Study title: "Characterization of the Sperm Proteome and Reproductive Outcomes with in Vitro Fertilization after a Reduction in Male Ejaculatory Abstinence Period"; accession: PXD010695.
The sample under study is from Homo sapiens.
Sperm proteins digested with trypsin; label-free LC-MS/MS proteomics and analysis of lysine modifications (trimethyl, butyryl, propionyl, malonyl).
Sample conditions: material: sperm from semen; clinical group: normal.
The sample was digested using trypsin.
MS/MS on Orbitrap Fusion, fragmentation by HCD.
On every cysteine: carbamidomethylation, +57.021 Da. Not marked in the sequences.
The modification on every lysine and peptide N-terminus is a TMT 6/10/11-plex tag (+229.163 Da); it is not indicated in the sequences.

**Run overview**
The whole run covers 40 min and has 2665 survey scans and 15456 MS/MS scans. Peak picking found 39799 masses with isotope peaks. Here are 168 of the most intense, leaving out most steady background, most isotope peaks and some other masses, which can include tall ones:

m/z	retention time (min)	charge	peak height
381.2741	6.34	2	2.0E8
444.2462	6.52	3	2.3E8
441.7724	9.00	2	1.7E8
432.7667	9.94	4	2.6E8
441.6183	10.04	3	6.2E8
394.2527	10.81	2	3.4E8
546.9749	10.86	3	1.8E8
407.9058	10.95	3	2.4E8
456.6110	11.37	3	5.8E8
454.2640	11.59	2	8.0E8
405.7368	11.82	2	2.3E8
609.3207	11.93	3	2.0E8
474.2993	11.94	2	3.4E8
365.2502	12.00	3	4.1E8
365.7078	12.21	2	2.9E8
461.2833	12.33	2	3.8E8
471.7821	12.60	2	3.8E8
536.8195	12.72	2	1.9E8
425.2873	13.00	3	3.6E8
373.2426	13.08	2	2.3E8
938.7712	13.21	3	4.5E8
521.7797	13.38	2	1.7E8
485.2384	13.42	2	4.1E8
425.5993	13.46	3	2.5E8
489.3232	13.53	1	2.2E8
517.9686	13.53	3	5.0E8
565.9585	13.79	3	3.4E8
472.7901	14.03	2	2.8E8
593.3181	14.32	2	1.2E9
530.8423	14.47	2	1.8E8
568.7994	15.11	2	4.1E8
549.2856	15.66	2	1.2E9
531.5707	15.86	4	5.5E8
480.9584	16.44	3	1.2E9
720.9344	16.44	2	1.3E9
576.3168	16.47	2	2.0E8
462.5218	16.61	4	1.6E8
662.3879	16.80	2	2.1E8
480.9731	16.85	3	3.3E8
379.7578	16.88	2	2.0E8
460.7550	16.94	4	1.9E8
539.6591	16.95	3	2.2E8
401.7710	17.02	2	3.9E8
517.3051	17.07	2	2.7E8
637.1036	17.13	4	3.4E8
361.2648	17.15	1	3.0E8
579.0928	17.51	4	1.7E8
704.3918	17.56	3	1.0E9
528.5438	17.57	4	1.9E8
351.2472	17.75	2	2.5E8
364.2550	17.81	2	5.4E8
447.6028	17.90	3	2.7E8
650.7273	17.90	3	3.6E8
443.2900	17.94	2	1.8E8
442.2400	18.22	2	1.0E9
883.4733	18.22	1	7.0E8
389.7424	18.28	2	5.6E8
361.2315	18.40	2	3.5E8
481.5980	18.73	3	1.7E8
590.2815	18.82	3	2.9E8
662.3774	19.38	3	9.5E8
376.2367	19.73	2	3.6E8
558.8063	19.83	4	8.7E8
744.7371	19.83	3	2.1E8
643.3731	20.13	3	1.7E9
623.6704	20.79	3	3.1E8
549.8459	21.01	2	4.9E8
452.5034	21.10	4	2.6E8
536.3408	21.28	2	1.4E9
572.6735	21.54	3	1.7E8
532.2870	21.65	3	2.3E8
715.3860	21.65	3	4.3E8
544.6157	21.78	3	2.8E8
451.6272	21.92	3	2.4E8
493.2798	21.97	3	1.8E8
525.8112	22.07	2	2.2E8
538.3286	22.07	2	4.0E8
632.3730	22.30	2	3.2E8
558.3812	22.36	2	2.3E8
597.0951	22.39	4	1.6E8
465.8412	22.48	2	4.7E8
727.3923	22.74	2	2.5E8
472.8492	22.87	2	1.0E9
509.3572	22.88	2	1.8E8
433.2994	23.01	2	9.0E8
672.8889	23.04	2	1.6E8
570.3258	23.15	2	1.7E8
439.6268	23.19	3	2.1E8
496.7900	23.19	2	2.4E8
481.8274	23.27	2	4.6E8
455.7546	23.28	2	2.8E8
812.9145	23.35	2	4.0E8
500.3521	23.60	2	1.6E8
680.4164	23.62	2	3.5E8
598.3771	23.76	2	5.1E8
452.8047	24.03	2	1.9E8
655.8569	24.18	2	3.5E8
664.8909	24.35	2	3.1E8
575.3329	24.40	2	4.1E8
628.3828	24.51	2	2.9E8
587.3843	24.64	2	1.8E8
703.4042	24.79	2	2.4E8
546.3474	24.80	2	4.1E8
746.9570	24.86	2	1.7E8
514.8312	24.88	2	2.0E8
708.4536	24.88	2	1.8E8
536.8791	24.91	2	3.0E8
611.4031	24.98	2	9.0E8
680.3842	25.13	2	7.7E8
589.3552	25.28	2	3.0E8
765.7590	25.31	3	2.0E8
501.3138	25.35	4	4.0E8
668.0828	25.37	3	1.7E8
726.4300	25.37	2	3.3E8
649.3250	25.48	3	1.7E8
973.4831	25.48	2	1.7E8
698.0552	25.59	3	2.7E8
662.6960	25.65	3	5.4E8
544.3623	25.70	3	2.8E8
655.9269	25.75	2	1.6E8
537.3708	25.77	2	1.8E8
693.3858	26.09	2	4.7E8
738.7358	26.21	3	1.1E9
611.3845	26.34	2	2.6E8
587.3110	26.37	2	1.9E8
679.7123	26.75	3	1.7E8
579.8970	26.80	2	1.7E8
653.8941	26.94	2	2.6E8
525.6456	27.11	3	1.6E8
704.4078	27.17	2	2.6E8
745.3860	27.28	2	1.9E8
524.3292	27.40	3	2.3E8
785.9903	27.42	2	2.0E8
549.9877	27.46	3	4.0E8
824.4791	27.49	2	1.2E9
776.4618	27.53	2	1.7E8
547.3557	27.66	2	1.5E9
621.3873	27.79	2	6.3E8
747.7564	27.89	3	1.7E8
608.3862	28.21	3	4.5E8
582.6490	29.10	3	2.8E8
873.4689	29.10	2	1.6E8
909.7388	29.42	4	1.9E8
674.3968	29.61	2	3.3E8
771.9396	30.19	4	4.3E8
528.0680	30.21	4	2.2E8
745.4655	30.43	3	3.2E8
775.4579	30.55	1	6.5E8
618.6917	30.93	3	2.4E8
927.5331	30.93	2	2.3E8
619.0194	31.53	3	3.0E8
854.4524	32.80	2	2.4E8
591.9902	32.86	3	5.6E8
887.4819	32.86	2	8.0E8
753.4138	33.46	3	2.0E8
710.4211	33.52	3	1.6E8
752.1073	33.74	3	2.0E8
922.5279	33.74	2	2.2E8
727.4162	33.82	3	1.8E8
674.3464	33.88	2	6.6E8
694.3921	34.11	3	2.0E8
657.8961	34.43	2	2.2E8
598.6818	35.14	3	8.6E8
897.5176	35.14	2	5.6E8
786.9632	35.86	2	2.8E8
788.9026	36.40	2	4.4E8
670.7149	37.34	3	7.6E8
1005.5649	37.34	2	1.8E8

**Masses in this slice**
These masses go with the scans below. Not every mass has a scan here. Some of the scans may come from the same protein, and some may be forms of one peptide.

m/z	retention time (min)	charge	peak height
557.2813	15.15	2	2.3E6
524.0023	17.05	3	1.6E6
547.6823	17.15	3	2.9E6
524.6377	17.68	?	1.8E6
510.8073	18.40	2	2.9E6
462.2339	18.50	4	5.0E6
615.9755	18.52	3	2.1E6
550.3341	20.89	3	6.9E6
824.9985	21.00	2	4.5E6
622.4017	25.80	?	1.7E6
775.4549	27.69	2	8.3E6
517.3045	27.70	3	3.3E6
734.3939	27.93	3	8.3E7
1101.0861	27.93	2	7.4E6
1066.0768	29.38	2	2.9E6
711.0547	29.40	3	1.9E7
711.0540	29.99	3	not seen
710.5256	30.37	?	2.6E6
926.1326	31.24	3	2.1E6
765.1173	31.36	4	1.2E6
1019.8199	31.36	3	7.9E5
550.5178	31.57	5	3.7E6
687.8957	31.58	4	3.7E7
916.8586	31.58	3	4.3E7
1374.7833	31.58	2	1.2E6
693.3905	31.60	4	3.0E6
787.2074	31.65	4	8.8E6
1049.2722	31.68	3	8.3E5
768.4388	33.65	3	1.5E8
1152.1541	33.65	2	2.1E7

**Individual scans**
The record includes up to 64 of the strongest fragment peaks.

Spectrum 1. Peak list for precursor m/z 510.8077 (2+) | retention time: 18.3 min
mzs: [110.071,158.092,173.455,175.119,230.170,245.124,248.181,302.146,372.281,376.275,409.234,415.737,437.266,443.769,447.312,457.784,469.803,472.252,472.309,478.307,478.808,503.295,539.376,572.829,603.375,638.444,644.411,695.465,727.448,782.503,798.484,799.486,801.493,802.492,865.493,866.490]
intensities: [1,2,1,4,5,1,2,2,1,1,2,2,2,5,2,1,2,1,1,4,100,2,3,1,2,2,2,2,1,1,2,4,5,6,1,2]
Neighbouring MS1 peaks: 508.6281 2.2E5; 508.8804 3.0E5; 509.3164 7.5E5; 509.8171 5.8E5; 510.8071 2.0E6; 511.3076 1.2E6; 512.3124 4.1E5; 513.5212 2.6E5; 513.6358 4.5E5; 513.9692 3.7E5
Interpreted peaks: 175.119 -> y1; 644.411 -> y6; 603.375 -> b3; 158.092 -> y1-17; 245.124 -> y2-17; 302.146 -> y3-17; 539.376 -> b3-64; 638.444 -> b4-64; 695.465 -> b5-64; 478.808 -> precursor-64^2; 230.170 -> cleaved tag
ID: M[Oxidation]LLVGSR
Probability: 90%
From: Huntingtin-interacting protein 1 (HIP1, O00291)

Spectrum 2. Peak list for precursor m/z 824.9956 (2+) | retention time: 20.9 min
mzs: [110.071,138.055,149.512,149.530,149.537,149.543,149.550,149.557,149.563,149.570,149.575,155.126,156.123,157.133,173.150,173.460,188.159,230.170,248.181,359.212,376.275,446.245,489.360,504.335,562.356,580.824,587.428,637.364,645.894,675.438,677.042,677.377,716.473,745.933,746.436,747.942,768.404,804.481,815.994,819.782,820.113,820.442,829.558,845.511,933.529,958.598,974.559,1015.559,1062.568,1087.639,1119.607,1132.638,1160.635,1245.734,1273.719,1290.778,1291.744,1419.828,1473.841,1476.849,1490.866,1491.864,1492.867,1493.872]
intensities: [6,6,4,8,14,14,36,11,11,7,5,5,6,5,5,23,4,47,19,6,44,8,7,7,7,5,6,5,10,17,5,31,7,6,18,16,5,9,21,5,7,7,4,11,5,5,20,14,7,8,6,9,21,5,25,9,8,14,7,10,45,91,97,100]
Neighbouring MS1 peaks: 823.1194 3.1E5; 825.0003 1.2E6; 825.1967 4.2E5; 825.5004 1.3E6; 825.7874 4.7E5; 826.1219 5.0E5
Interpreted peaks: 376.275 -> y1; 489.360 -> y2; 675.438 -> y3; 804.481 -> y4; 933.529 -> y5; 1290.778 -> y6; 645.894 -> y6^2; 359.212 -> b1; 716.473 -> b2; 845.511 -> b3; 974.559 -> b4; 1160.635 -> b5; 580.824 -> b5^2; 1273.719 -> b6; 637.364 -> b6^2; 1132.638 -> a5; 815.994 -> precursor-18^2; 230.170 -> cleaved tag
ID: EKEEWIK
Probability: 99%
From: IQ motif and ubiquitin-like domain-containing protein (IQUB, Q8NA54) (or a close relative)

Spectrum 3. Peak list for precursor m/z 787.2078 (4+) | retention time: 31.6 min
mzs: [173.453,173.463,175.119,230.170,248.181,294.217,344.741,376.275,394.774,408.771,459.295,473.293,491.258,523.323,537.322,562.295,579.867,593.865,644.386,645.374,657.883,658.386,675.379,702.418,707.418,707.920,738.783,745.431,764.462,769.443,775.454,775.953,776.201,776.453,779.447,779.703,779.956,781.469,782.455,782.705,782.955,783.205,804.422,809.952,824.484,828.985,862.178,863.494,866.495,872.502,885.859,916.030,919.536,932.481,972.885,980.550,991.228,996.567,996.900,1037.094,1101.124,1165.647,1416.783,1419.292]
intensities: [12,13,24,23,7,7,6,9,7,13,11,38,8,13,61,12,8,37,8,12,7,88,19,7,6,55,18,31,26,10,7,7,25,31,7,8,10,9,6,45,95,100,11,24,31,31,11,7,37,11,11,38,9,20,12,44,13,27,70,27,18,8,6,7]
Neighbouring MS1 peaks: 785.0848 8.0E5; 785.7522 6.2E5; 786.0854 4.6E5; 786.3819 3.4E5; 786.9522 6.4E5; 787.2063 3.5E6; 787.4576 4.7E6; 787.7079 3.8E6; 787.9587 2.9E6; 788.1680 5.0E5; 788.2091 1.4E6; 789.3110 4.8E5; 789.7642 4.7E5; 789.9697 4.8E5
Interpreted peaks: 175.119 -> y1; 491.258 -> y4; 562.295 -> y5; 675.379 -> y6; 804.422 -> y7; 932.481 -> y8; 645.374 -> y9^2; 745.431 -> y11^2; 809.952 -> y12^2; 866.495 -> y13^2; 916.030 -> y14^2; 980.550 -> y15^2; 1037.094 -> y16^2; 1101.124 -> y17^2; 1165.647 -> y18^2; 294.217 -> b1^2; 344.741 -> b2^2; 408.771 -> b3^2; 473.293 -> b4^2; 537.322 -> b5^2; 593.865 -> b6^2; 658.386 -> b7^2; 707.920 -> b8^2; 764.462 -> b9^2; 828.985 -> b10^2; 872.502 -> b11^2; 738.783 -> b13^3; 781.469 -> b14^3; 824.484 -> b15^3; 862.178 -> b16^3; 885.859 -> b17^3; 919.536 -> b18^3; 991.228 -> b20^3; 863.494 -> b11-18^2; 782.705 -> precursor-18^4; 782.955 -> precursor-17^4; 230.170 -> cleaved tag; 783.205 -> precursor-17^4 M+1
ID: KTQEQLEVLESLKQELATSQR
Probability: 99%
From: Huntingtin-interacting protein 1 (HIP1, O00291)

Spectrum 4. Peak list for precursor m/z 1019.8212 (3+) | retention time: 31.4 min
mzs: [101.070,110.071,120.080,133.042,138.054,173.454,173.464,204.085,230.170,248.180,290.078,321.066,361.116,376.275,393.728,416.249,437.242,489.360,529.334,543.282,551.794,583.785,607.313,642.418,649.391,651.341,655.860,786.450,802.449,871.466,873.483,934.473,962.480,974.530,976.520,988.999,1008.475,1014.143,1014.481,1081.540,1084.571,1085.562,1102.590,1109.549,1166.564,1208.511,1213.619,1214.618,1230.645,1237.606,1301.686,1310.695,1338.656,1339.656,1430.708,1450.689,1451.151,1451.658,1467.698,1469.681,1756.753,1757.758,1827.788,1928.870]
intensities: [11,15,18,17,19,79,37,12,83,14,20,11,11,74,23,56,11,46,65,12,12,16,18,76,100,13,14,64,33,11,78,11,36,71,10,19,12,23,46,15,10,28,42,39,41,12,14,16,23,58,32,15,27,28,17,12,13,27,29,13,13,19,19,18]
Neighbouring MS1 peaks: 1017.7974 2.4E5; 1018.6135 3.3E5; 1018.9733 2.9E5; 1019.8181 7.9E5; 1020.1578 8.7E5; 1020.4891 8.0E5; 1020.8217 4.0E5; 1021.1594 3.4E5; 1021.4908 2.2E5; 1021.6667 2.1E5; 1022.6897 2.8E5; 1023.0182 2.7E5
Interpreted peaks: 376.275 -> y1; 489.360 -> y2; 649.391 -> y3; 786.450 -> y4; 393.728 -> y4^2; 873.483 -> y5; 437.242 -> y5^2; 974.530 -> y6; 1102.590 -> y7; 551.794 -> y7^2; 1230.645 -> y8; 1301.686 -> y9; 651.341 -> y9^2; 1208.511 -> y18^2; 416.249 -> b1; 529.334 -> b2; 642.418 -> b3; 802.449 -> b4; 962.480 -> b5; 1109.549 -> b6; 1166.564 -> b7; 1237.606 -> b8; 1338.656 -> b9; 1467.698 -> b10; 1756.753 -> b12; 1827.788 -> b13; 1084.571 -> y7-18; 1085.562 -> y7-17; 543.282 -> y7-17^2; 1213.619 -> y8-17; 607.313 -> y8-17^2; 1014.143 -> precursor-17^3; 290.078 -> internal EC; 321.066 -> internal CC; 361.116 -> internal CEA; 101.070 -> immonium Q; 110.071 -> immonium H; 120.080 -> immonium F; 133.042 -> immonium C(cam); 230.170 -> cleaved tag; 1014.481 -> precursor-17^3 M+1; 1214.618 -> y8-17 M+1; 1339.656 -> b9 M+1; 1757.758 -> b12 M+1
ID: WLICCFGATECEAQQTSHCLK
Probability: 99%
From: Barrier-to-autointegration factor-like protein (BANF2, Q9H503)

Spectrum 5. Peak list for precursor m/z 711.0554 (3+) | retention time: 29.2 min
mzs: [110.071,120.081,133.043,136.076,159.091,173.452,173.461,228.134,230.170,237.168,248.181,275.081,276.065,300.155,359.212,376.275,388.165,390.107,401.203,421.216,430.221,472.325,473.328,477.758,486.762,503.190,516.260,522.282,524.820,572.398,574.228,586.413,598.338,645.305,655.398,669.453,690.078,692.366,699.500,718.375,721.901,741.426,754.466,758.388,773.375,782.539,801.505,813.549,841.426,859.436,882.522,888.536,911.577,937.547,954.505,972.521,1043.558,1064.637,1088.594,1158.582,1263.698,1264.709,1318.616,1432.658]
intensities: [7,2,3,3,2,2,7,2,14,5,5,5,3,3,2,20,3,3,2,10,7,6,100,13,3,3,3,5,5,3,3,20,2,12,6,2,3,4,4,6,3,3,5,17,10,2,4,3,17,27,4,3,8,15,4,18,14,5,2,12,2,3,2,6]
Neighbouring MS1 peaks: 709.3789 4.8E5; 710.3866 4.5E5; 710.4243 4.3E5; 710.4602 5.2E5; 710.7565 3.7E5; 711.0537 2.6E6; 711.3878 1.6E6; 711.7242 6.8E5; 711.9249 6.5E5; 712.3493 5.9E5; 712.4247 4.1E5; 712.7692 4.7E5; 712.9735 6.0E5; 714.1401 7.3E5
Interpreted peaks: 376.275 -> y1; 473.328 -> y2; 237.168 -> y2^2; 586.413 -> y3; 699.500 -> y4; 1088.594 -> y7; 516.260 -> b3; 645.305 -> b4; 758.388 -> b5; 859.436 -> b6; 972.521 -> b7; 1043.558 -> b8; 1158.582 -> b9; 1318.616 -> b10; 1432.658 -> b11; 841.426 -> b6-18; 954.505 -> b7-18; 228.134 -> internal NL; 275.081 -> internal CN; 276.065 -> internal DC; 300.155 -> internal LAD; 388.165 -> internal CNL; 390.107 -> internal DCN; 401.203 -> internal TLAD; 503.190 -> internal DCNL; 133.043 -> immonium C(cam); 230.170 -> cleaved tag
ID: DGNELTLADCNLLPK
Probability: 99%
From: Chloride intracellular channel protein 1 (CLIC1, O00299)

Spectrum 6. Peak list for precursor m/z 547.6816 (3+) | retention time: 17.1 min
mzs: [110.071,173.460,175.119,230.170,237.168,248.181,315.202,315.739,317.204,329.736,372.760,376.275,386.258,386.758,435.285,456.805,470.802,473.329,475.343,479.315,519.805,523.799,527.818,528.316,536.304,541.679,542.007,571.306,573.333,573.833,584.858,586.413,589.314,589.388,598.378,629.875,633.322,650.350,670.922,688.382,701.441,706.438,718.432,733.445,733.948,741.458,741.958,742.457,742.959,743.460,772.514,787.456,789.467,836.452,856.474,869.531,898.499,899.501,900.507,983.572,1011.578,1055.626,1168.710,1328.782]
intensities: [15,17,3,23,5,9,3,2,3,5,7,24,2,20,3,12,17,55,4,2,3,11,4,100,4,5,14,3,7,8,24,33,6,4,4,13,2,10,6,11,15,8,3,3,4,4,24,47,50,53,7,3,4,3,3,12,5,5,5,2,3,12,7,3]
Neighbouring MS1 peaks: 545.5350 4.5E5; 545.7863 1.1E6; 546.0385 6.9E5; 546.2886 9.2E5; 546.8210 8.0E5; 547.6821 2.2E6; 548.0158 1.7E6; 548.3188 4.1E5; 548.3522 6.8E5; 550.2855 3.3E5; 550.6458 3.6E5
Interpreted peaks: 376.275 -> y1; 473.329 -> y2; 237.168 -> y2^2; 586.413 -> y3; 701.441 -> y4; 869.531 -> y6; 983.572 -> y7; 670.922 -> y8^2; 329.736 -> b2^2; 772.514 -> b3; 386.758 -> b3^2; 435.285 -> b4^2; 470.802 -> b5^2; 1055.626 -> b6; 528.316 -> b6^2; 1168.710 -> b7; 584.858 -> b7^2; 519.805 -> b6-17^2; 541.679 -> precursor-18^3; 542.007 -> precursor-17^3; 230.170 -> cleaved tag
ID: AKNPADLPK
Probability: 99%
From: Elongation factor 2 (EEF2, P13639)

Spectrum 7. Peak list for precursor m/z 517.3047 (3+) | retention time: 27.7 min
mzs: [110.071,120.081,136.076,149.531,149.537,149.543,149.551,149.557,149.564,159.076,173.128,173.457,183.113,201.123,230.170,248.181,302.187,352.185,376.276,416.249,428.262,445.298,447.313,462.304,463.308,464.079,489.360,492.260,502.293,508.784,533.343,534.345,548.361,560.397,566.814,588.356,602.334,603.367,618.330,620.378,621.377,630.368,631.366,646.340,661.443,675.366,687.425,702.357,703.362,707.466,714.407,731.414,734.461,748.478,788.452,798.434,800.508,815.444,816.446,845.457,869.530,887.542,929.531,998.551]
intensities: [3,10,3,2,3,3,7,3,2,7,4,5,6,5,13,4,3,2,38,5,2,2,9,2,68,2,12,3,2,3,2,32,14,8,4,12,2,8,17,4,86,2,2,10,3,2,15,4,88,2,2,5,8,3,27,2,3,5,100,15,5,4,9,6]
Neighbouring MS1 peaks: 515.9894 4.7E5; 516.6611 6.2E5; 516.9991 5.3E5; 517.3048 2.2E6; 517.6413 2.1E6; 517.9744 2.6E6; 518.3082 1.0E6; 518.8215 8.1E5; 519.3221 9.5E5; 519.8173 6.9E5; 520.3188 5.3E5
Interpreted peaks: 376.276 -> y1; 463.308 -> y2; 534.345 -> y3; 621.377 -> y4; 734.461 -> y5; 416.249 -> b1; 646.340 -> b3; 703.362 -> b4; 816.446 -> b5; 929.531 -> b6; 445.298 -> y2-18; 603.367 -> y4-18; 302.187 -> y4-18^2; 887.542 -> y7-17; 798.434 -> b5-18; 998.551 -> b7-18; 675.366 -> a4; 788.452 -> a5; 159.076 -> internal SA; 173.128 -> internal IS-28; 183.113 -> internal IS-18; 201.123 -> internal IS; 230.170 -> cleaved tag
ID: WTEGLISASK
Probability: 99%
From: Huntingtin-interacting protein 1 (HIP1, O00291) (or a close relative)
Likely co-fragmented peptide: VSTAVLSITAK, 3+, precursor 516.66. Ions: 447.313 -> y2; 548.361 -> y3; 588.356 -> b4; 661.443 -> y4; 687.425 -> b5; 748.478 -> y5; 800.508 -> b6

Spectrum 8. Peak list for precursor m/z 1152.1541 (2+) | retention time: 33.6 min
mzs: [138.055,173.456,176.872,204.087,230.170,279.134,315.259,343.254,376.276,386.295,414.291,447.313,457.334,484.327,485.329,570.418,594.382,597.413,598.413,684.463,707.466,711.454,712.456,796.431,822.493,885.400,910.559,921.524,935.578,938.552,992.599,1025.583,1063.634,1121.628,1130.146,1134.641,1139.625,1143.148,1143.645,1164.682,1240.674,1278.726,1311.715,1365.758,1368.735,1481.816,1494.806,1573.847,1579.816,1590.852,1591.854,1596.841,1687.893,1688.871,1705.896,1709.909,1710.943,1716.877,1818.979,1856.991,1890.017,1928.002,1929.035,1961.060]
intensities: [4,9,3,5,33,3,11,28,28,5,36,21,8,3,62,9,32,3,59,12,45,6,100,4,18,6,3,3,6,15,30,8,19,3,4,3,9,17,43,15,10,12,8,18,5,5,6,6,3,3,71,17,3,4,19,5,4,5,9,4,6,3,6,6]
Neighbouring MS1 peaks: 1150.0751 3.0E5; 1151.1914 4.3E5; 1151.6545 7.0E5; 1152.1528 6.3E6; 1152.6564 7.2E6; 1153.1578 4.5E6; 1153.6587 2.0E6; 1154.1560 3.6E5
Interpreted peaks: 376.276 -> y1; 447.313 -> y2; 594.382 -> y3; 707.466 -> y4; 822.493 -> y5; 935.578 -> y6; 992.599 -> y7; 1063.634 -> y8; 1164.682 -> y9; 1278.726 -> y10; 1365.758 -> y11; 1494.806 -> y12; 1591.854 -> y13; 796.431 -> y13^2; 1705.896 -> y14; 1818.979 -> y15; 1890.017 -> y16; 1961.060 -> y17; 343.254 -> b1; 414.291 -> b2; 485.329 -> b3; 598.413 -> b4; 712.456 -> b5; 938.552 -> b7; 1025.583 -> b8; 1139.625 -> b9; 1240.674 -> b10; 1311.715 -> b11; 1368.735 -> b12; 1481.816 -> b13; 1596.841 -> b14; 1856.991 -> b16; 1573.847 -> y13-18; 1687.893 -> y14-18; 1688.871 -> y14-17; 921.524 -> b7-17; 1579.816 -> b14-17; 315.259 -> a1; 386.295 -> a2; 457.334 -> a3; 570.418 -> a4; 684.463 -> a5; 910.559 -> a7; 1143.148 -> precursor-18^2; 1143.645 -> precursor-17^2; 230.170 -> cleaved tag
ID: LAALNPESNTAGLDIFAK
Probability: 99%
From: Chloride intracellular channel protein 1 (CLIC1, O00299)

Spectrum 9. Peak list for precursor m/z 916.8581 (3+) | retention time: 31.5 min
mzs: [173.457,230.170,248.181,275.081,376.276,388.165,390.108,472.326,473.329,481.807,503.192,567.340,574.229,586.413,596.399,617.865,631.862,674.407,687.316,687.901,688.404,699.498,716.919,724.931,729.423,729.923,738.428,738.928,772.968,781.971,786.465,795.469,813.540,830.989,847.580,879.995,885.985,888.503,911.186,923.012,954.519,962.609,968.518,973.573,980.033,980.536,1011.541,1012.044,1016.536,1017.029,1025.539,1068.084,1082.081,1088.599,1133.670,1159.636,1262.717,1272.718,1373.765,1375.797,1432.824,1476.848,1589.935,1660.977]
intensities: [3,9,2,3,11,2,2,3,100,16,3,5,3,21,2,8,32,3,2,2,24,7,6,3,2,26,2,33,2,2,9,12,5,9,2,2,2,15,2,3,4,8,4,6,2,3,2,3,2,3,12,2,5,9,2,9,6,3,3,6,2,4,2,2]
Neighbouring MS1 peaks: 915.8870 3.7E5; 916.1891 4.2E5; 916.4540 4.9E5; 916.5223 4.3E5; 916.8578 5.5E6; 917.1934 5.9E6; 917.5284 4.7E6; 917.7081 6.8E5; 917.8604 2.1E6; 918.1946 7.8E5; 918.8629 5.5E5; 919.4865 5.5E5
Relative to scan 5, this peptide measures about 617.41 Da heavier. The peaks in common include scan 5's y1, y2, y3, y4 and y7. Moved by the same mass: that scan's b3 to 1133.670 (b6 here), b4 to 1262.717 (b7 here), b5 to 1375.797 (b8 here), b6 to 1476.848 (b9 here), b7 to 1589.935 (b10 here).
Interpreted peaks: 376.276 -> y1; 473.329 -> y2; 586.413 -> y3; 699.498 -> y4; 813.540 -> y5; 973.573 -> y6; 1088.599 -> y7; 1159.636 -> y8; 1272.718 -> y9; 1373.765 -> y10; 847.580 -> b3; 962.609 -> b4; 481.807 -> b4^2; 1133.670 -> b6; 567.340 -> b6^2; 1262.717 -> b7; 631.862 -> b7^2; 1375.797 -> b8; 688.404 -> b8^2; 1476.848 -> b9; 738.928 -> b9^2; 1589.935 -> b10; 795.469 -> b10^2; 1660.977 -> b11; 830.989 -> b11^2; 888.503 -> b12^2; 968.518 -> b13^2; 1025.539 -> b14^2; 1082.081 -> b15^2; 729.923 -> b9-18^2; 786.465 -> b10-18^2; 879.995 -> b12-17^2; 1016.536 -> b14-18^2; 1017.029 -> b14-17^2; 911.186 -> precursor-17^3; 275.081 -> internal CN; 388.165 -> internal CNL; 390.108 -> internal DCN; 503.192 -> internal DCNL; 230.170 -> cleaved tag
ID: KFLDGNELTLADCNLLPK
Probability: 99%
From: Chloride intracellular channel protein 1 (CLIC1, O00299)

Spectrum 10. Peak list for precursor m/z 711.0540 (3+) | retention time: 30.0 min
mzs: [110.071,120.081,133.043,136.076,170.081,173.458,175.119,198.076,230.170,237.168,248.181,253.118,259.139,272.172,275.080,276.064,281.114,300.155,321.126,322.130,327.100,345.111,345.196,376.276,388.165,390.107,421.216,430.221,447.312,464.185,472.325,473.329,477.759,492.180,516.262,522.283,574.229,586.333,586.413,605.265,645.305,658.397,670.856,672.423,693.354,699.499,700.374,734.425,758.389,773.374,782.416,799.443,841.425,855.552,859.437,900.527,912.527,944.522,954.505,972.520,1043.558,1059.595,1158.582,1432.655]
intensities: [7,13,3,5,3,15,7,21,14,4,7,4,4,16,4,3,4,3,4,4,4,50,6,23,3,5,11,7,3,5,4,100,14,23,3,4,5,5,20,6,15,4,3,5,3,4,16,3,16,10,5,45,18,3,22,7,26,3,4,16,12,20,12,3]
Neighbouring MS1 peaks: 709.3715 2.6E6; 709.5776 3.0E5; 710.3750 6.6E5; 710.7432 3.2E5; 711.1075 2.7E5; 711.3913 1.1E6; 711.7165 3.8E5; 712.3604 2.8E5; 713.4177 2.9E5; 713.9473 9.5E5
Same precursor as scan 5. Shared peaks include that scan's b8, b9, b11, y1, y2, y2^2, y3 and y4.
Interpreted peaks: 376.276 -> y1; 473.329 -> y2; 237.168 -> y2^2; 586.413 -> y3; 699.499 -> y4; 345.196 -> b1; 516.262 -> b3; 645.305 -> b4; 758.389 -> b5; 859.437 -> b6; 972.520 -> b7; 1043.558 -> b8; 1158.582 -> b9; 1432.655 -> b11; 799.443 -> y12-18^2; 841.425 -> b6-18; 954.505 -> b7-18; 944.522 -> a7; 275.080 -> internal CN; 276.064 -> internal DC; 300.155 -> internal LAD; 388.165 -> internal CNL; 390.107 -> internal DCN; 133.043 -> immonium C(cam); 230.170 -> cleaved tag
ID: DGNELTLADCNLLPK
Probability: 99%
From: Chloride intracellular channel protein 1 (CLIC1, O00299)

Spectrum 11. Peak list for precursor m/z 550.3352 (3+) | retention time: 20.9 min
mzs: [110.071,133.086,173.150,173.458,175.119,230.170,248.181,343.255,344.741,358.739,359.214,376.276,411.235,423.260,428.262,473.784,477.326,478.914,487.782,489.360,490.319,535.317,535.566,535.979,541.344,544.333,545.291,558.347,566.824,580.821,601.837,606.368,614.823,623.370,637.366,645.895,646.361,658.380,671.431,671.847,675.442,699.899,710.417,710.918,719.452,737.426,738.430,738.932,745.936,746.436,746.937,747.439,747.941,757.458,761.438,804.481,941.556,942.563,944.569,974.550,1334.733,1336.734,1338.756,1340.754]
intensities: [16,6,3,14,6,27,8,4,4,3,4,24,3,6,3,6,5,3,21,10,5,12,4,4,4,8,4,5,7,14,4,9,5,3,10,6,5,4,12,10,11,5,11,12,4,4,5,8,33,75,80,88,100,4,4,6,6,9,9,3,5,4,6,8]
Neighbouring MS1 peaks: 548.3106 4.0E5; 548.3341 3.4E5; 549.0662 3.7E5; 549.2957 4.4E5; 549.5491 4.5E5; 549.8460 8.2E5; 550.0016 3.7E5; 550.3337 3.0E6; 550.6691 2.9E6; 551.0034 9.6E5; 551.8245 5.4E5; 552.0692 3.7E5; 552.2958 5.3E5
The same neutral mass as scan 2, at another charge and at about the same time. Shared peaks include scan 2's b4, b5^2, b6^2, y1, y2, y3, y4 and y6^2.
Interpreted peaks: 376.276 -> y1; 489.360 -> y2; 675.442 -> y3; 804.481 -> y4; 645.895 -> y6^2; 359.214 -> b1; 358.739 -> b2^2; 423.260 -> b3^2; 974.550 -> b4; 487.782 -> b4^2; 580.821 -> b5^2; 637.366 -> b6^2; 544.333 -> precursor-18^3; 230.170 -> cleaved tag
ID: EKEEWIK
Probability: 99%
From: IQ motif and ubiquitin-like domain-containing protein (IQUB, Q8NA54) (or a close relative)
Likely co-fragmented peptide: SQLLPVGR, 2+, precursor 549.85. Ions: 175.119 -> y1; 428.262 -> y4; 541.344 -> y5; 558.347 -> b3; 671.431 -> b4

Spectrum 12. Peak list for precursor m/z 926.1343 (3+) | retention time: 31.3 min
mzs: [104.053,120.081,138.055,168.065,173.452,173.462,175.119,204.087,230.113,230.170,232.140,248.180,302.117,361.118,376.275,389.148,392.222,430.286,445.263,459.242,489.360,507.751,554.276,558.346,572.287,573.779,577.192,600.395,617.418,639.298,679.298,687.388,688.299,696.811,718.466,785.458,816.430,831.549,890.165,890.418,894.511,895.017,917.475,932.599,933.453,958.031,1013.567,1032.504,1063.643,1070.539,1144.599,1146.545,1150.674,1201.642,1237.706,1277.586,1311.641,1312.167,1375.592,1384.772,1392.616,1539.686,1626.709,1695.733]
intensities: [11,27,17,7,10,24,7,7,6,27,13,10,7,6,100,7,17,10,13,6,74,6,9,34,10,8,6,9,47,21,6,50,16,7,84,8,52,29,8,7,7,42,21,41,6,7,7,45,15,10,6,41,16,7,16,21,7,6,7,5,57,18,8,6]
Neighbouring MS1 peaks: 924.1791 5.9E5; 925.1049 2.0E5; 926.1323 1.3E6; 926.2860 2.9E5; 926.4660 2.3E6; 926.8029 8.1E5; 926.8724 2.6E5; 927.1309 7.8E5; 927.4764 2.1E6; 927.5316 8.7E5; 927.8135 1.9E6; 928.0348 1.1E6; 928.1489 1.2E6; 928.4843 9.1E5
Interpreted peaks: 376.275 -> y1; 489.360 -> y2; 617.418 -> y3; 718.466 -> y4; 831.549 -> y5; 932.599 -> y6; 1063.643 -> y7; 1150.674 -> y8; 1237.706 -> y9; 1384.772 -> y10; 445.263 -> b2; 558.346 -> b3; 687.388 -> b4; 816.430 -> b5; 917.475 -> b6; 1032.504 -> b7; 1146.545 -> b8; 1277.586 -> b9; 1392.616 -> b10; 1539.686 -> b11; 1626.709 -> b12; 600.395 -> y3-17; 1375.592 -> b10-17; 1695.733 -> b13-18; 230.113 -> internal TQ; 361.118 -> internal DNM; 104.053 -> immonium M; 120.081 -> immonium F; 230.170 -> cleaved tag
ID: SQIEETDNMDFSSMTLTQIK
Probability: 99%
From: Huntingtin-interacting protein 1 (HIP1, O00291)

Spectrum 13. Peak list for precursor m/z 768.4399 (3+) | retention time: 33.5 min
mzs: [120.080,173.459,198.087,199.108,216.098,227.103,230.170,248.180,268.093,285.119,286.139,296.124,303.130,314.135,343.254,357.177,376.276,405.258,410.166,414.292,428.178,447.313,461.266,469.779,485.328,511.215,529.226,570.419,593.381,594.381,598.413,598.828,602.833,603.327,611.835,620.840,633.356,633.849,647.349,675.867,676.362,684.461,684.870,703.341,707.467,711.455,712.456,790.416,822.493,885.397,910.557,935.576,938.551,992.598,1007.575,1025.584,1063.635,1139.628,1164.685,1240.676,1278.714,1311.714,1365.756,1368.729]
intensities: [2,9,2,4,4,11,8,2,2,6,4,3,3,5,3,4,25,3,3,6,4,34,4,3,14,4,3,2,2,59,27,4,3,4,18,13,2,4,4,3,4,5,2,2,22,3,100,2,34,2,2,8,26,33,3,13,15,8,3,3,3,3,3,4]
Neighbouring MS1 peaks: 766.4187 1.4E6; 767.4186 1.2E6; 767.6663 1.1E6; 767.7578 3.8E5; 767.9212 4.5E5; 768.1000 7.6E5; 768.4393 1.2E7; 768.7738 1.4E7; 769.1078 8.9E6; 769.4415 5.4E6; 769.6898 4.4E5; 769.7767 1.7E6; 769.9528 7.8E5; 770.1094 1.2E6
Same neutral mass as scan 8, in a different charge state and at about the same time. Recurring here: that scan's y3, y4, y5, y6, y7, y8, y9 and y11.
Interpreted peaks: 376.276 -> y1; 447.313 -> y2; 594.381 -> y3; 707.467 -> y4; 822.493 -> y5; 935.576 -> y6; 992.598 -> y7; 1063.635 -> y8; 1164.685 -> y9; 1365.756 -> y11; 343.254 -> b1; 414.292 -> b2; 485.328 -> b3; 598.413 -> b4; 712.456 -> b5; 938.551 -> b7; 1025.584 -> b8; 1139.628 -> b9; 1240.676 -> b10; 1311.714 -> b11; 1368.729 -> b12; 1007.575 -> b8-18; 570.419 -> a4; 684.461 -> a5; 910.557 -> a7; 198.087 -> internal NT-18; 199.108 -> internal PE-28; 216.098 -> internal NT; 227.103 -> internal PE; 285.119 -> internal SNT-18; 286.139 -> internal GLD; 296.124 -> internal PES-18; 303.130 -> internal SNT; 314.135 -> internal PES; 357.177 -> internal AGLD; 428.178 -> internal NPES; 529.226 -> internal PESNT; 120.080 -> immonium F; 230.170 -> cleaved tag
ID: LAALNPESNTAGLDIFAK
Probability: 99%
From: Chloride intracellular channel protein 1 (CLIC1, O00299)

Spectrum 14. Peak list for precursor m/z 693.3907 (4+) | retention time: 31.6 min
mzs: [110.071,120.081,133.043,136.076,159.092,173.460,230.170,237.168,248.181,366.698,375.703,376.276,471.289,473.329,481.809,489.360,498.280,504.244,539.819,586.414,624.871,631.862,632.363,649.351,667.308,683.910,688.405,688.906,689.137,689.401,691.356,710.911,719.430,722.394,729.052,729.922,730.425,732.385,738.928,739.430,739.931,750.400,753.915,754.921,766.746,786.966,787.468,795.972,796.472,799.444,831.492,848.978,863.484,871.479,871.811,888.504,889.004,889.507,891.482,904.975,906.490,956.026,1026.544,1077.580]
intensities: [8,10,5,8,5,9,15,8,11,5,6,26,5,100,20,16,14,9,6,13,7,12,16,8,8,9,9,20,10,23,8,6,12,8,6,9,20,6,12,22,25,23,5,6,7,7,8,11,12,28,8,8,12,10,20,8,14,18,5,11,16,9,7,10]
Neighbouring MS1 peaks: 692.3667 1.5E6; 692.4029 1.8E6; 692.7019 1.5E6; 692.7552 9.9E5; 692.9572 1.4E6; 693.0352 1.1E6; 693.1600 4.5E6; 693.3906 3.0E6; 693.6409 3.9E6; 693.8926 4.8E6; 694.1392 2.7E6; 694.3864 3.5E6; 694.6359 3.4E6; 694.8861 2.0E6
Interpreted peaks: none made
ID: unidentified

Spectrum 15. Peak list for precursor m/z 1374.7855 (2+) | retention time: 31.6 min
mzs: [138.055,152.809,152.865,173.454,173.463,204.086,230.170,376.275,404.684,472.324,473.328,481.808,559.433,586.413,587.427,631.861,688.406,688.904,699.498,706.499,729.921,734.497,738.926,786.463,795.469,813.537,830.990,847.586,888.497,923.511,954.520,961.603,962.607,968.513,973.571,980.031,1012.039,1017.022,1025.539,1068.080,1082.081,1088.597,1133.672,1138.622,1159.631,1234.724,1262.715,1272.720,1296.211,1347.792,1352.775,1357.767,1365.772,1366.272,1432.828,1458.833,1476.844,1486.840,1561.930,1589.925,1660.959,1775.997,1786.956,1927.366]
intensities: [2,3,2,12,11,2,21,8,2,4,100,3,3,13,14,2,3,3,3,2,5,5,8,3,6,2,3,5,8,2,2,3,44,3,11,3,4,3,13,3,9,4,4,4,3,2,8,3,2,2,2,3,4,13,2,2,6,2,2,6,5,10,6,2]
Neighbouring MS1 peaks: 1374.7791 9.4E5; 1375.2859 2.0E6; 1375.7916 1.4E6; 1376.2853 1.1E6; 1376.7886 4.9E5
Same neutral mass as scan 9, in a different charge state and at about the same time. The peaks in common include that scan's y2, y3, y4, y5, y6, y7, y8 and y9.
Interpreted peaks: 376.275 -> y1; 473.328 -> y2; 586.413 -> y3; 699.498 -> y4; 813.537 -> y5; 973.571 -> y6; 1088.597 -> y7; 1159.631 -> y8; 1272.720 -> y9; 1486.840 -> y11; 1786.956 -> y14; 587.427 -> b1; 734.497 -> b2; 847.586 -> b3; 962.607 -> b4; 1133.672 -> b6; 1262.715 -> b7; 1476.844 -> b9; 738.926 -> b9^2; 1589.925 -> b10; 795.469 -> b10^2; 1660.959 -> b11; 830.990 -> b11^2; 1775.997 -> b12; 888.497 -> b12^2; 968.513 -> b13^2; 1025.539 -> b14^2; 1082.081 -> b15^2; 1138.622 -> b16^2; 1458.833 -> b9-18; 729.921 -> b9-18^2; 786.463 -> b10-18^2; 1017.022 -> b14-17^2; 559.433 -> a1; 706.499 -> a2; 1234.724 -> a7; 1561.930 -> a10; 1365.772 -> precursor-18^2; 1366.272 -> precursor-17^2; 230.170 -> cleaved tag
ID: KFLDGNELTLADCNLLPK
Probability: 99%
From: Chloride intracellular channel protein 1 (CLIC1, O00299)

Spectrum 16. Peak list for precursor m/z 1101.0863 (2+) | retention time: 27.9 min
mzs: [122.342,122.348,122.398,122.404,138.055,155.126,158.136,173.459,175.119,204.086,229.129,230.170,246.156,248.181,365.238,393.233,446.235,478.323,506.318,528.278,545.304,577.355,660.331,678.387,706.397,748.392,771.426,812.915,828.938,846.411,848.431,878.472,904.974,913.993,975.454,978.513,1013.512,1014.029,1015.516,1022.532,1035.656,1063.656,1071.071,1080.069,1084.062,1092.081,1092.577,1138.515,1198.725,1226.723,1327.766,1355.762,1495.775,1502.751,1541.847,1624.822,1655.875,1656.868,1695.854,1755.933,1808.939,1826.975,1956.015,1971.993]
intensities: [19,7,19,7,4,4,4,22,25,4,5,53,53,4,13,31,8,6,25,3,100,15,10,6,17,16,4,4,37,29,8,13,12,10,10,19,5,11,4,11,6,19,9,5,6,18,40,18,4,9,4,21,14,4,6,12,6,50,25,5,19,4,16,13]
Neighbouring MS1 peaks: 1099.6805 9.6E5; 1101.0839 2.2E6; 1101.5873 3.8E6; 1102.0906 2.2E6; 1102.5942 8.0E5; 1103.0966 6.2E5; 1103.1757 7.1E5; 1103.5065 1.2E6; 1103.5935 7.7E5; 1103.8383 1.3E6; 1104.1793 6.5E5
Interpreted peaks: 175.119 -> y1; 246.156 -> y2; 446.235 -> y4; 545.304 -> y5; 660.331 -> y6; 846.411 -> y7; 975.454 -> y8; 1138.515 -> y9; 1495.775 -> y10; 748.392 -> y10^2; 1624.822 -> y11; 812.915 -> y11^2; 1695.854 -> y12; 848.431 -> y12^2; 1808.939 -> y13; 904.974 -> y13^2; 393.233 -> b1; 506.318 -> b2; 577.355 -> b3; 706.397 -> b4; 1063.656 -> b5; 1226.723 -> b6; 1355.762 -> b7; 678.387 -> b7^2; 1541.847 -> b8; 771.426 -> b8^2; 1656.868 -> b9; 828.938 -> b9^2; 1755.933 -> b10; 878.472 -> b10^2; 1826.975 -> b11; 913.993 -> b11^2; 1956.015 -> b12; 978.513 -> b12^2; 1014.029 -> b13^2; 229.129 -> y2-17; 528.278 -> y5-17; 365.238 -> a1; 478.323 -> a2; 1035.656 -> a5; 1198.725 -> a6; 1327.766 -> a7; 1092.081 -> precursor-18^2; 1092.577 -> precursor-17^2; 230.170 -> cleaved tag
ID: YLAEKYEWDVAEAR
Probability: 99%
From: Elongation factor 2 (EEF2, P13639)

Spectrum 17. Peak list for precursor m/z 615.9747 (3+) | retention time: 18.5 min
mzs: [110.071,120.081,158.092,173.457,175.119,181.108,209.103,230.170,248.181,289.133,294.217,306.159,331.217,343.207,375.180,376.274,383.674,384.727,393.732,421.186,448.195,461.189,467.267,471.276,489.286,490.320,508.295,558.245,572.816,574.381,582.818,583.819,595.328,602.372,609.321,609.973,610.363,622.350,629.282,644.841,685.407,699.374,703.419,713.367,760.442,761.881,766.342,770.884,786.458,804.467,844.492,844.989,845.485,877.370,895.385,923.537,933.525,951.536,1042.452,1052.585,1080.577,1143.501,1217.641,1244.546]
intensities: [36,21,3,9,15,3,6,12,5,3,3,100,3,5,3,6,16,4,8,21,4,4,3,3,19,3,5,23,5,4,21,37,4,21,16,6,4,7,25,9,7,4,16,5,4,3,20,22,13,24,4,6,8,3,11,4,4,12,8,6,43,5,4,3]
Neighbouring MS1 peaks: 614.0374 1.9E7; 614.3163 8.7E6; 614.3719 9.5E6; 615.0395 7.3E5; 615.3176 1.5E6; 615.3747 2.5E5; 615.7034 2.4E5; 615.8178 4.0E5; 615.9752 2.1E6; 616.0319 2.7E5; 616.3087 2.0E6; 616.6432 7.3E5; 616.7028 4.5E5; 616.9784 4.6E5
Interpreted peaks: 175.119 -> y1; 306.159 -> y2; 421.186 -> y3; 558.245 -> y4; 629.282 -> y5; 766.342 -> y6; 383.674 -> y6^2; 895.385 -> y7; 448.195 -> y7^2; 1042.452 -> y8; 1143.501 -> y9; 1244.546 -> y10; 331.217 -> b1; 489.286 -> b3; 602.372 -> b4; 703.419 -> b5; 804.467 -> b6; 951.536 -> b7; 1080.577 -> b8; 1217.641 -> b9; 609.321 -> b9^2; 644.841 -> b10^2; 713.367 -> b11^2; 770.884 -> b12^2; 158.092 -> y1-17; 289.133 -> y2-17; 877.370 -> y7-18; 471.276 -> b3-18; 685.407 -> b5-18; 786.458 -> b6-18; 933.525 -> b7-18; 761.881 -> b12-18^2; 923.537 -> a7; 1052.585 -> a8; 609.973 -> precursor-18^3; 181.108 -> internal HA-28; 209.103 -> internal HA; 461.189 -> internal HAHN[Deamidated]; 110.071 -> immonium H; 120.081 -> immonium F; 230.170 -> cleaved tag
ID: TGTITTFEHAHN[Deamidated]MR
Probability: 99%
From: Elongation factor 2 (EEF2, P13639)

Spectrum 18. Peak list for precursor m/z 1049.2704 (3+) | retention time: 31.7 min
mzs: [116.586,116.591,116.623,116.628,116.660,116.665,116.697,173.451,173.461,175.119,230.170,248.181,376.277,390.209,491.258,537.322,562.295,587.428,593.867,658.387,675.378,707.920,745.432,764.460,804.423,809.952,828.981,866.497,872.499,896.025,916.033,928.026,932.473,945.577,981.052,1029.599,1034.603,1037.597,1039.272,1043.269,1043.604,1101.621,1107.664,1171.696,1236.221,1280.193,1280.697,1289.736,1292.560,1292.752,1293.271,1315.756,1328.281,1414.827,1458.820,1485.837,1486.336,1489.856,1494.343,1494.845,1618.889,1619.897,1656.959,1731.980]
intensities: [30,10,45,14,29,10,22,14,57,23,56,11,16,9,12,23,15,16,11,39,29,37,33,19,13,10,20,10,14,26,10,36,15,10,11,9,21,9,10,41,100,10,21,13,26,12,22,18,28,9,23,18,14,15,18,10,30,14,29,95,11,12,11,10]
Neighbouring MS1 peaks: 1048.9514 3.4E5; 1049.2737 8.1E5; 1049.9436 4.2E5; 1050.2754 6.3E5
Same neutral mass as scan 3, at another charge and at about the same time. The peaks in common include scan 3's y5, y6, y7, y8, y11^2, y12^2, y13^2 and y14^2.
Interpreted peaks: 175.119 -> y1; 390.209 -> y3; 491.258 -> y4; 562.295 -> y5; 675.378 -> y6; 804.423 -> y7; 932.473 -> y8; 1289.736 -> y9; 1489.856 -> y11; 745.432 -> y11^2; 1618.889 -> y12; 809.952 -> y12^2; 1731.980 -> y13; 866.497 -> y13^2; 916.033 -> y14^2; 1280.193 -> y20^2; 587.428 -> b1; 945.577 -> b4; 537.322 -> b5^2; 593.867 -> b6^2; 1315.756 -> b7; 658.387 -> b7^2; 1414.827 -> b8; 707.920 -> b8^2; 764.460 -> b9^2; 1656.959 -> b10; 828.981 -> b10^2; 872.499 -> b11^2; 1107.664 -> b13^2; 1171.696 -> b14^2; 1236.221 -> b15^2; 1292.752 -> b16^2; 1328.281 -> b17^2; 1486.336 -> b20^2; 1043.269 -> precursor-18^3; 1043.604 -> precursor-17^3; 230.170 -> cleaved tag; 1280.697 -> y20^2 M+1; 1619.897 -> y12 M+1
ID: KTQEQLEVLESLKQELATSQR
Probability: 99%
From: Huntingtin-interacting protein 1 (HIP1, O00291)

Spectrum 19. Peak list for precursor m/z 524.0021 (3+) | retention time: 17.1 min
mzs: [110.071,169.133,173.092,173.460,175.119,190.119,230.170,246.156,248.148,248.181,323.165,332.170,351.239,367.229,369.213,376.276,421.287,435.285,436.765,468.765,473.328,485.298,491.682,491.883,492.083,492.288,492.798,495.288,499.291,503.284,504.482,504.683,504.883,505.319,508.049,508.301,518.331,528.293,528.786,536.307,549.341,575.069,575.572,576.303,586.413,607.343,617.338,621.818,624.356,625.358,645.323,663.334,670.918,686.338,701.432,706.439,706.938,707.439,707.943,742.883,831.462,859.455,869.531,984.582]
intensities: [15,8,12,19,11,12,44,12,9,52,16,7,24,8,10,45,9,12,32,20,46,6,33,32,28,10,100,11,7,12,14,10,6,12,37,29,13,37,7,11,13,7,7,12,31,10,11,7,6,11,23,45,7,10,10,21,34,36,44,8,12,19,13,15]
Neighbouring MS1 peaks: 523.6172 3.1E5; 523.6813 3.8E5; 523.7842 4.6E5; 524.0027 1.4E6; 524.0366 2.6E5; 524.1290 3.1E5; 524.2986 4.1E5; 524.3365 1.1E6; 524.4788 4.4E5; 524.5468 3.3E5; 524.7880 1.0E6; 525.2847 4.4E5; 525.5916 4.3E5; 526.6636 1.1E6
Against scan 6, this peptide measures about 71.04 Da lighter. Shared peaks include that scan's y1, y2, y3, y4 and y6. Moved by the same mass, divided by the ion's charge: scan 6's b3^2 to 351.239 (b2^2 here), b5^2 to 435.285 (b4^2 here), b6 to 984.582 (b5 here), b6^2 to 492.798 (b5^2 here), b7^2 to 549.341 (b6^2 here).
Interpreted peaks: 376.276 -> y1; 473.328 -> y2; 586.413 -> y3; 701.432 -> y4; 869.531 -> y6; 492.288 -> y7^2; 351.239 -> b2^2; 435.285 -> b4^2; 984.582 -> b5; 492.798 -> b5^2; 549.341 -> b6^2; 518.331 -> precursor-17^3; 230.170 -> cleaved tag
ID: KNPADLPK
Probability: 99%
From: Elongation factor 2 (EEF2, P13639)

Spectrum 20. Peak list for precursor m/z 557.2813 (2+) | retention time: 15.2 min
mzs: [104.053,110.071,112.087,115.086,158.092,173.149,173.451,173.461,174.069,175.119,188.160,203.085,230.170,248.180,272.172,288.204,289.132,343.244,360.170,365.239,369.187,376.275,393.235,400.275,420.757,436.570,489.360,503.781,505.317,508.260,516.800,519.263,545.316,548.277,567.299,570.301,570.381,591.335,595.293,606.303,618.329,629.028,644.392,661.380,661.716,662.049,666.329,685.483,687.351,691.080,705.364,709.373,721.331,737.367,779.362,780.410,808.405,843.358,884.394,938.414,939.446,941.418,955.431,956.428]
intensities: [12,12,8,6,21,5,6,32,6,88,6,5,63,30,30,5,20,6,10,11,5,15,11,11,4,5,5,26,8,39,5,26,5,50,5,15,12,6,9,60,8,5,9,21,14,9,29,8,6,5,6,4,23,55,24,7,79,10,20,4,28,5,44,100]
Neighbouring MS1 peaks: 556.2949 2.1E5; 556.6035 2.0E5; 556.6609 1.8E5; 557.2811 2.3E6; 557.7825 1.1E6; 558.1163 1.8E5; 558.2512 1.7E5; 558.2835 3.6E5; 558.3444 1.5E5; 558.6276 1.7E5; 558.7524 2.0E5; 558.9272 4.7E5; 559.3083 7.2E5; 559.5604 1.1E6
Interpreted peaks: 175.119 -> y1; 606.303 -> y6; 721.331 -> y7; 393.235 -> b1; 508.260 -> b2; 595.293 -> b3; 666.329 -> b4; 737.367 -> b5; 808.405 -> b6; 939.446 -> b7; 158.092 -> y1-17; 289.132 -> y2-17; 360.170 -> y3-17; 365.239 -> a1; 567.299 -> a3; 709.373 -> a5; 780.410 -> a6; 548.277 -> precursor-18^2; 203.085 -> internal AM; 104.053 -> immonium M; 112.087 -> immonium R-17; 230.170 -> cleaved tag
ID: YDSAAAMR
Probability: 99%
From: Protein Wnt-5a (WNT5A, P41221) (or a close relative)

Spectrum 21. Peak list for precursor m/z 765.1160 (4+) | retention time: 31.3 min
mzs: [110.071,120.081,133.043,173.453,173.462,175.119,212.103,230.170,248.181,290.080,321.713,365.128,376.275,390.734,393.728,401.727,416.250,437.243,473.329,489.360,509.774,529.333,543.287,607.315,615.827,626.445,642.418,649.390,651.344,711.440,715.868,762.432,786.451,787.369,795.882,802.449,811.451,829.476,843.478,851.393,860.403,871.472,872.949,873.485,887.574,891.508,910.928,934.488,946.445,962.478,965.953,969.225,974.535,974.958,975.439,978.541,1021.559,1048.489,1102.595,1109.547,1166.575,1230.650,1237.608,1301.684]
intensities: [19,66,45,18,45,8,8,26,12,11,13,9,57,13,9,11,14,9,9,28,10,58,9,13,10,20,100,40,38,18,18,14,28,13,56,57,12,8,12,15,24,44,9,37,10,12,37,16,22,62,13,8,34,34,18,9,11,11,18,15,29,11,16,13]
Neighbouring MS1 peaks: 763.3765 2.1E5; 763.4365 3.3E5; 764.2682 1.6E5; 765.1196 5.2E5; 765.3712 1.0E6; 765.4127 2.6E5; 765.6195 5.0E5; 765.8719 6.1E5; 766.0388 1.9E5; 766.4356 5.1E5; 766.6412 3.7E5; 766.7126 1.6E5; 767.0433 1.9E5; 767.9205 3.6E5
The same neutral mass as scan 4, in a different charge state and at about the same time. The peaks in common include that scan's y4^2, y5, y5^2, y6, y7, y8, y9 and y9^2.
Interpreted peaks: 376.275 -> y1; 489.360 -> y2; 649.390 -> y3; 786.451 -> y4; 393.728 -> y4^2; 873.485 -> y5; 437.243 -> y5^2; 974.535 -> y6; 1102.595 -> y7; 1230.650 -> y8; 615.827 -> y8^2; 1301.684 -> y9; 651.344 -> y9^2; 715.868 -> y10^2; 795.882 -> y11^2; 860.403 -> y12^2; 910.928 -> y13^2; 946.445 -> y14^2; 974.958 -> y15^2; 1048.489 -> y16^2; 416.250 -> b1; 529.333 -> b2; 642.418 -> b3; 802.449 -> b4; 962.478 -> b5; 1109.547 -> b6; 1166.575 -> b7; 1237.608 -> b8; 543.287 -> y7-17^2; 607.315 -> y8-17^2; 787.369 -> y11-17^2; 851.393 -> y12-18^2; 965.953 -> y15-18^2; 934.488 -> a5; 290.080 -> internal EC; 365.128 -> internal CFG; 110.071 -> immonium H; 120.081 -> immonium F; 133.043 -> immonium C(cam); 230.170 -> cleaved tag
ID: WLICCFGATECEAQQTSHCLK
Probability: 99%
From: Barrier-to-autointegration factor-like protein (BANF2, Q9H503)

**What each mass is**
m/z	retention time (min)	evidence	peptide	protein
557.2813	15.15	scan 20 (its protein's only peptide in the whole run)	YDSAAAMR	WNT5A (or a close relative) (rests on one peptide)
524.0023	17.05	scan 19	KNPADLPK	EEF2
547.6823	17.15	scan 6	AKNPADLPK	EEF2
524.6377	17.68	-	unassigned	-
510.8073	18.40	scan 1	M[Oxidation]LLVGSR	HIP1
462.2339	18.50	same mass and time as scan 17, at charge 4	TGTITTFEHAHN[Deamidated]MR	EEF2
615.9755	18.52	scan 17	TGTITTFEHAHN[Deamidated]MR	EEF2
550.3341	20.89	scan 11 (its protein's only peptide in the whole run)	EKEEWIK	IQUB (or a close relative) (rests on one peptide)
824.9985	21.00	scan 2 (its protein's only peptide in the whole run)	EKEEWIK	IQUB (or a close relative) (rests on one peptide)
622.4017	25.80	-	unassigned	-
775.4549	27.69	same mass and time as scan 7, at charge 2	WTEGLISASK	HIP1 (or a close relative)
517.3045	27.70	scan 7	WTEGLISASK	HIP1 (or a close relative)
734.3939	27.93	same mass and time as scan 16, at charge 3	YLAEKYEWDVAEAR	EEF2
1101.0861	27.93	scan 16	YLAEKYEWDVAEAR	EEF2
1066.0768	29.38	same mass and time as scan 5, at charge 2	DGNELTLADCNLLPK	CLIC1
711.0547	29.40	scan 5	DGNELTLADCNLLPK	CLIC1
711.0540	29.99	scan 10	DGNELTLADCNLLPK	CLIC1
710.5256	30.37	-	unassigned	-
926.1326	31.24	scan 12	SQIEETDNMDFSSMTLTQIK	HIP1
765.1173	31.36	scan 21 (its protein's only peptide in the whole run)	WLICCFGATECEAQQTSHCLK	BANF2 (rests on one peptide)
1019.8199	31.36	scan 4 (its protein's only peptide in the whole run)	WLICCFGATECEAQQTSHCLK	BANF2 (rests on one peptide)
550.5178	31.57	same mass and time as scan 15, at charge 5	KFLDGNELTLADCNLLPK	CLIC1
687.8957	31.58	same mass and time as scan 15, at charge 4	KFLDGNELTLADCNLLPK	CLIC1
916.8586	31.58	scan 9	KFLDGNELTLADCNLLPK	CLIC1
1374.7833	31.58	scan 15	KFLDGNELTLADCNLLPK	CLIC1
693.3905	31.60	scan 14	unassigned	-
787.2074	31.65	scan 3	KTQEQLEVLESLKQELATSQR	HIP1
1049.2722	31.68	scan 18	KTQEQLEVLESLKQELATSQR	HIP1
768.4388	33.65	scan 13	LAALNPESNTAGLDIFAK	CLIC1
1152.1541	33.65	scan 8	LAALNPESNTAGLDIFAK	CLIC1

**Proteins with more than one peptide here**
- Scans 1, 3, 7, 12 and 18: 4 peptides of Huntingtin-interacting protein 1 (HIP1, O00291). These scans cover residues 527-547, 622-628, 868-877 and 958-977 of its 1037 residues. 1 of the peptides could also come from a close relative.
- Scans 5, 8, 9, 10, 13 and 15: 3 peptides of Chloride intracellular channel protein 1 (CLIC1, O00299). These scans cover residues 96-113 and 166-183 of its 241 residues.
- Scans 6, 16, 17 and 19: 4 peptides of Elongation factor 2 (EEF2, P13639). These scans cover residues 482-495, 511-519 and 634-647 of its 858 residues.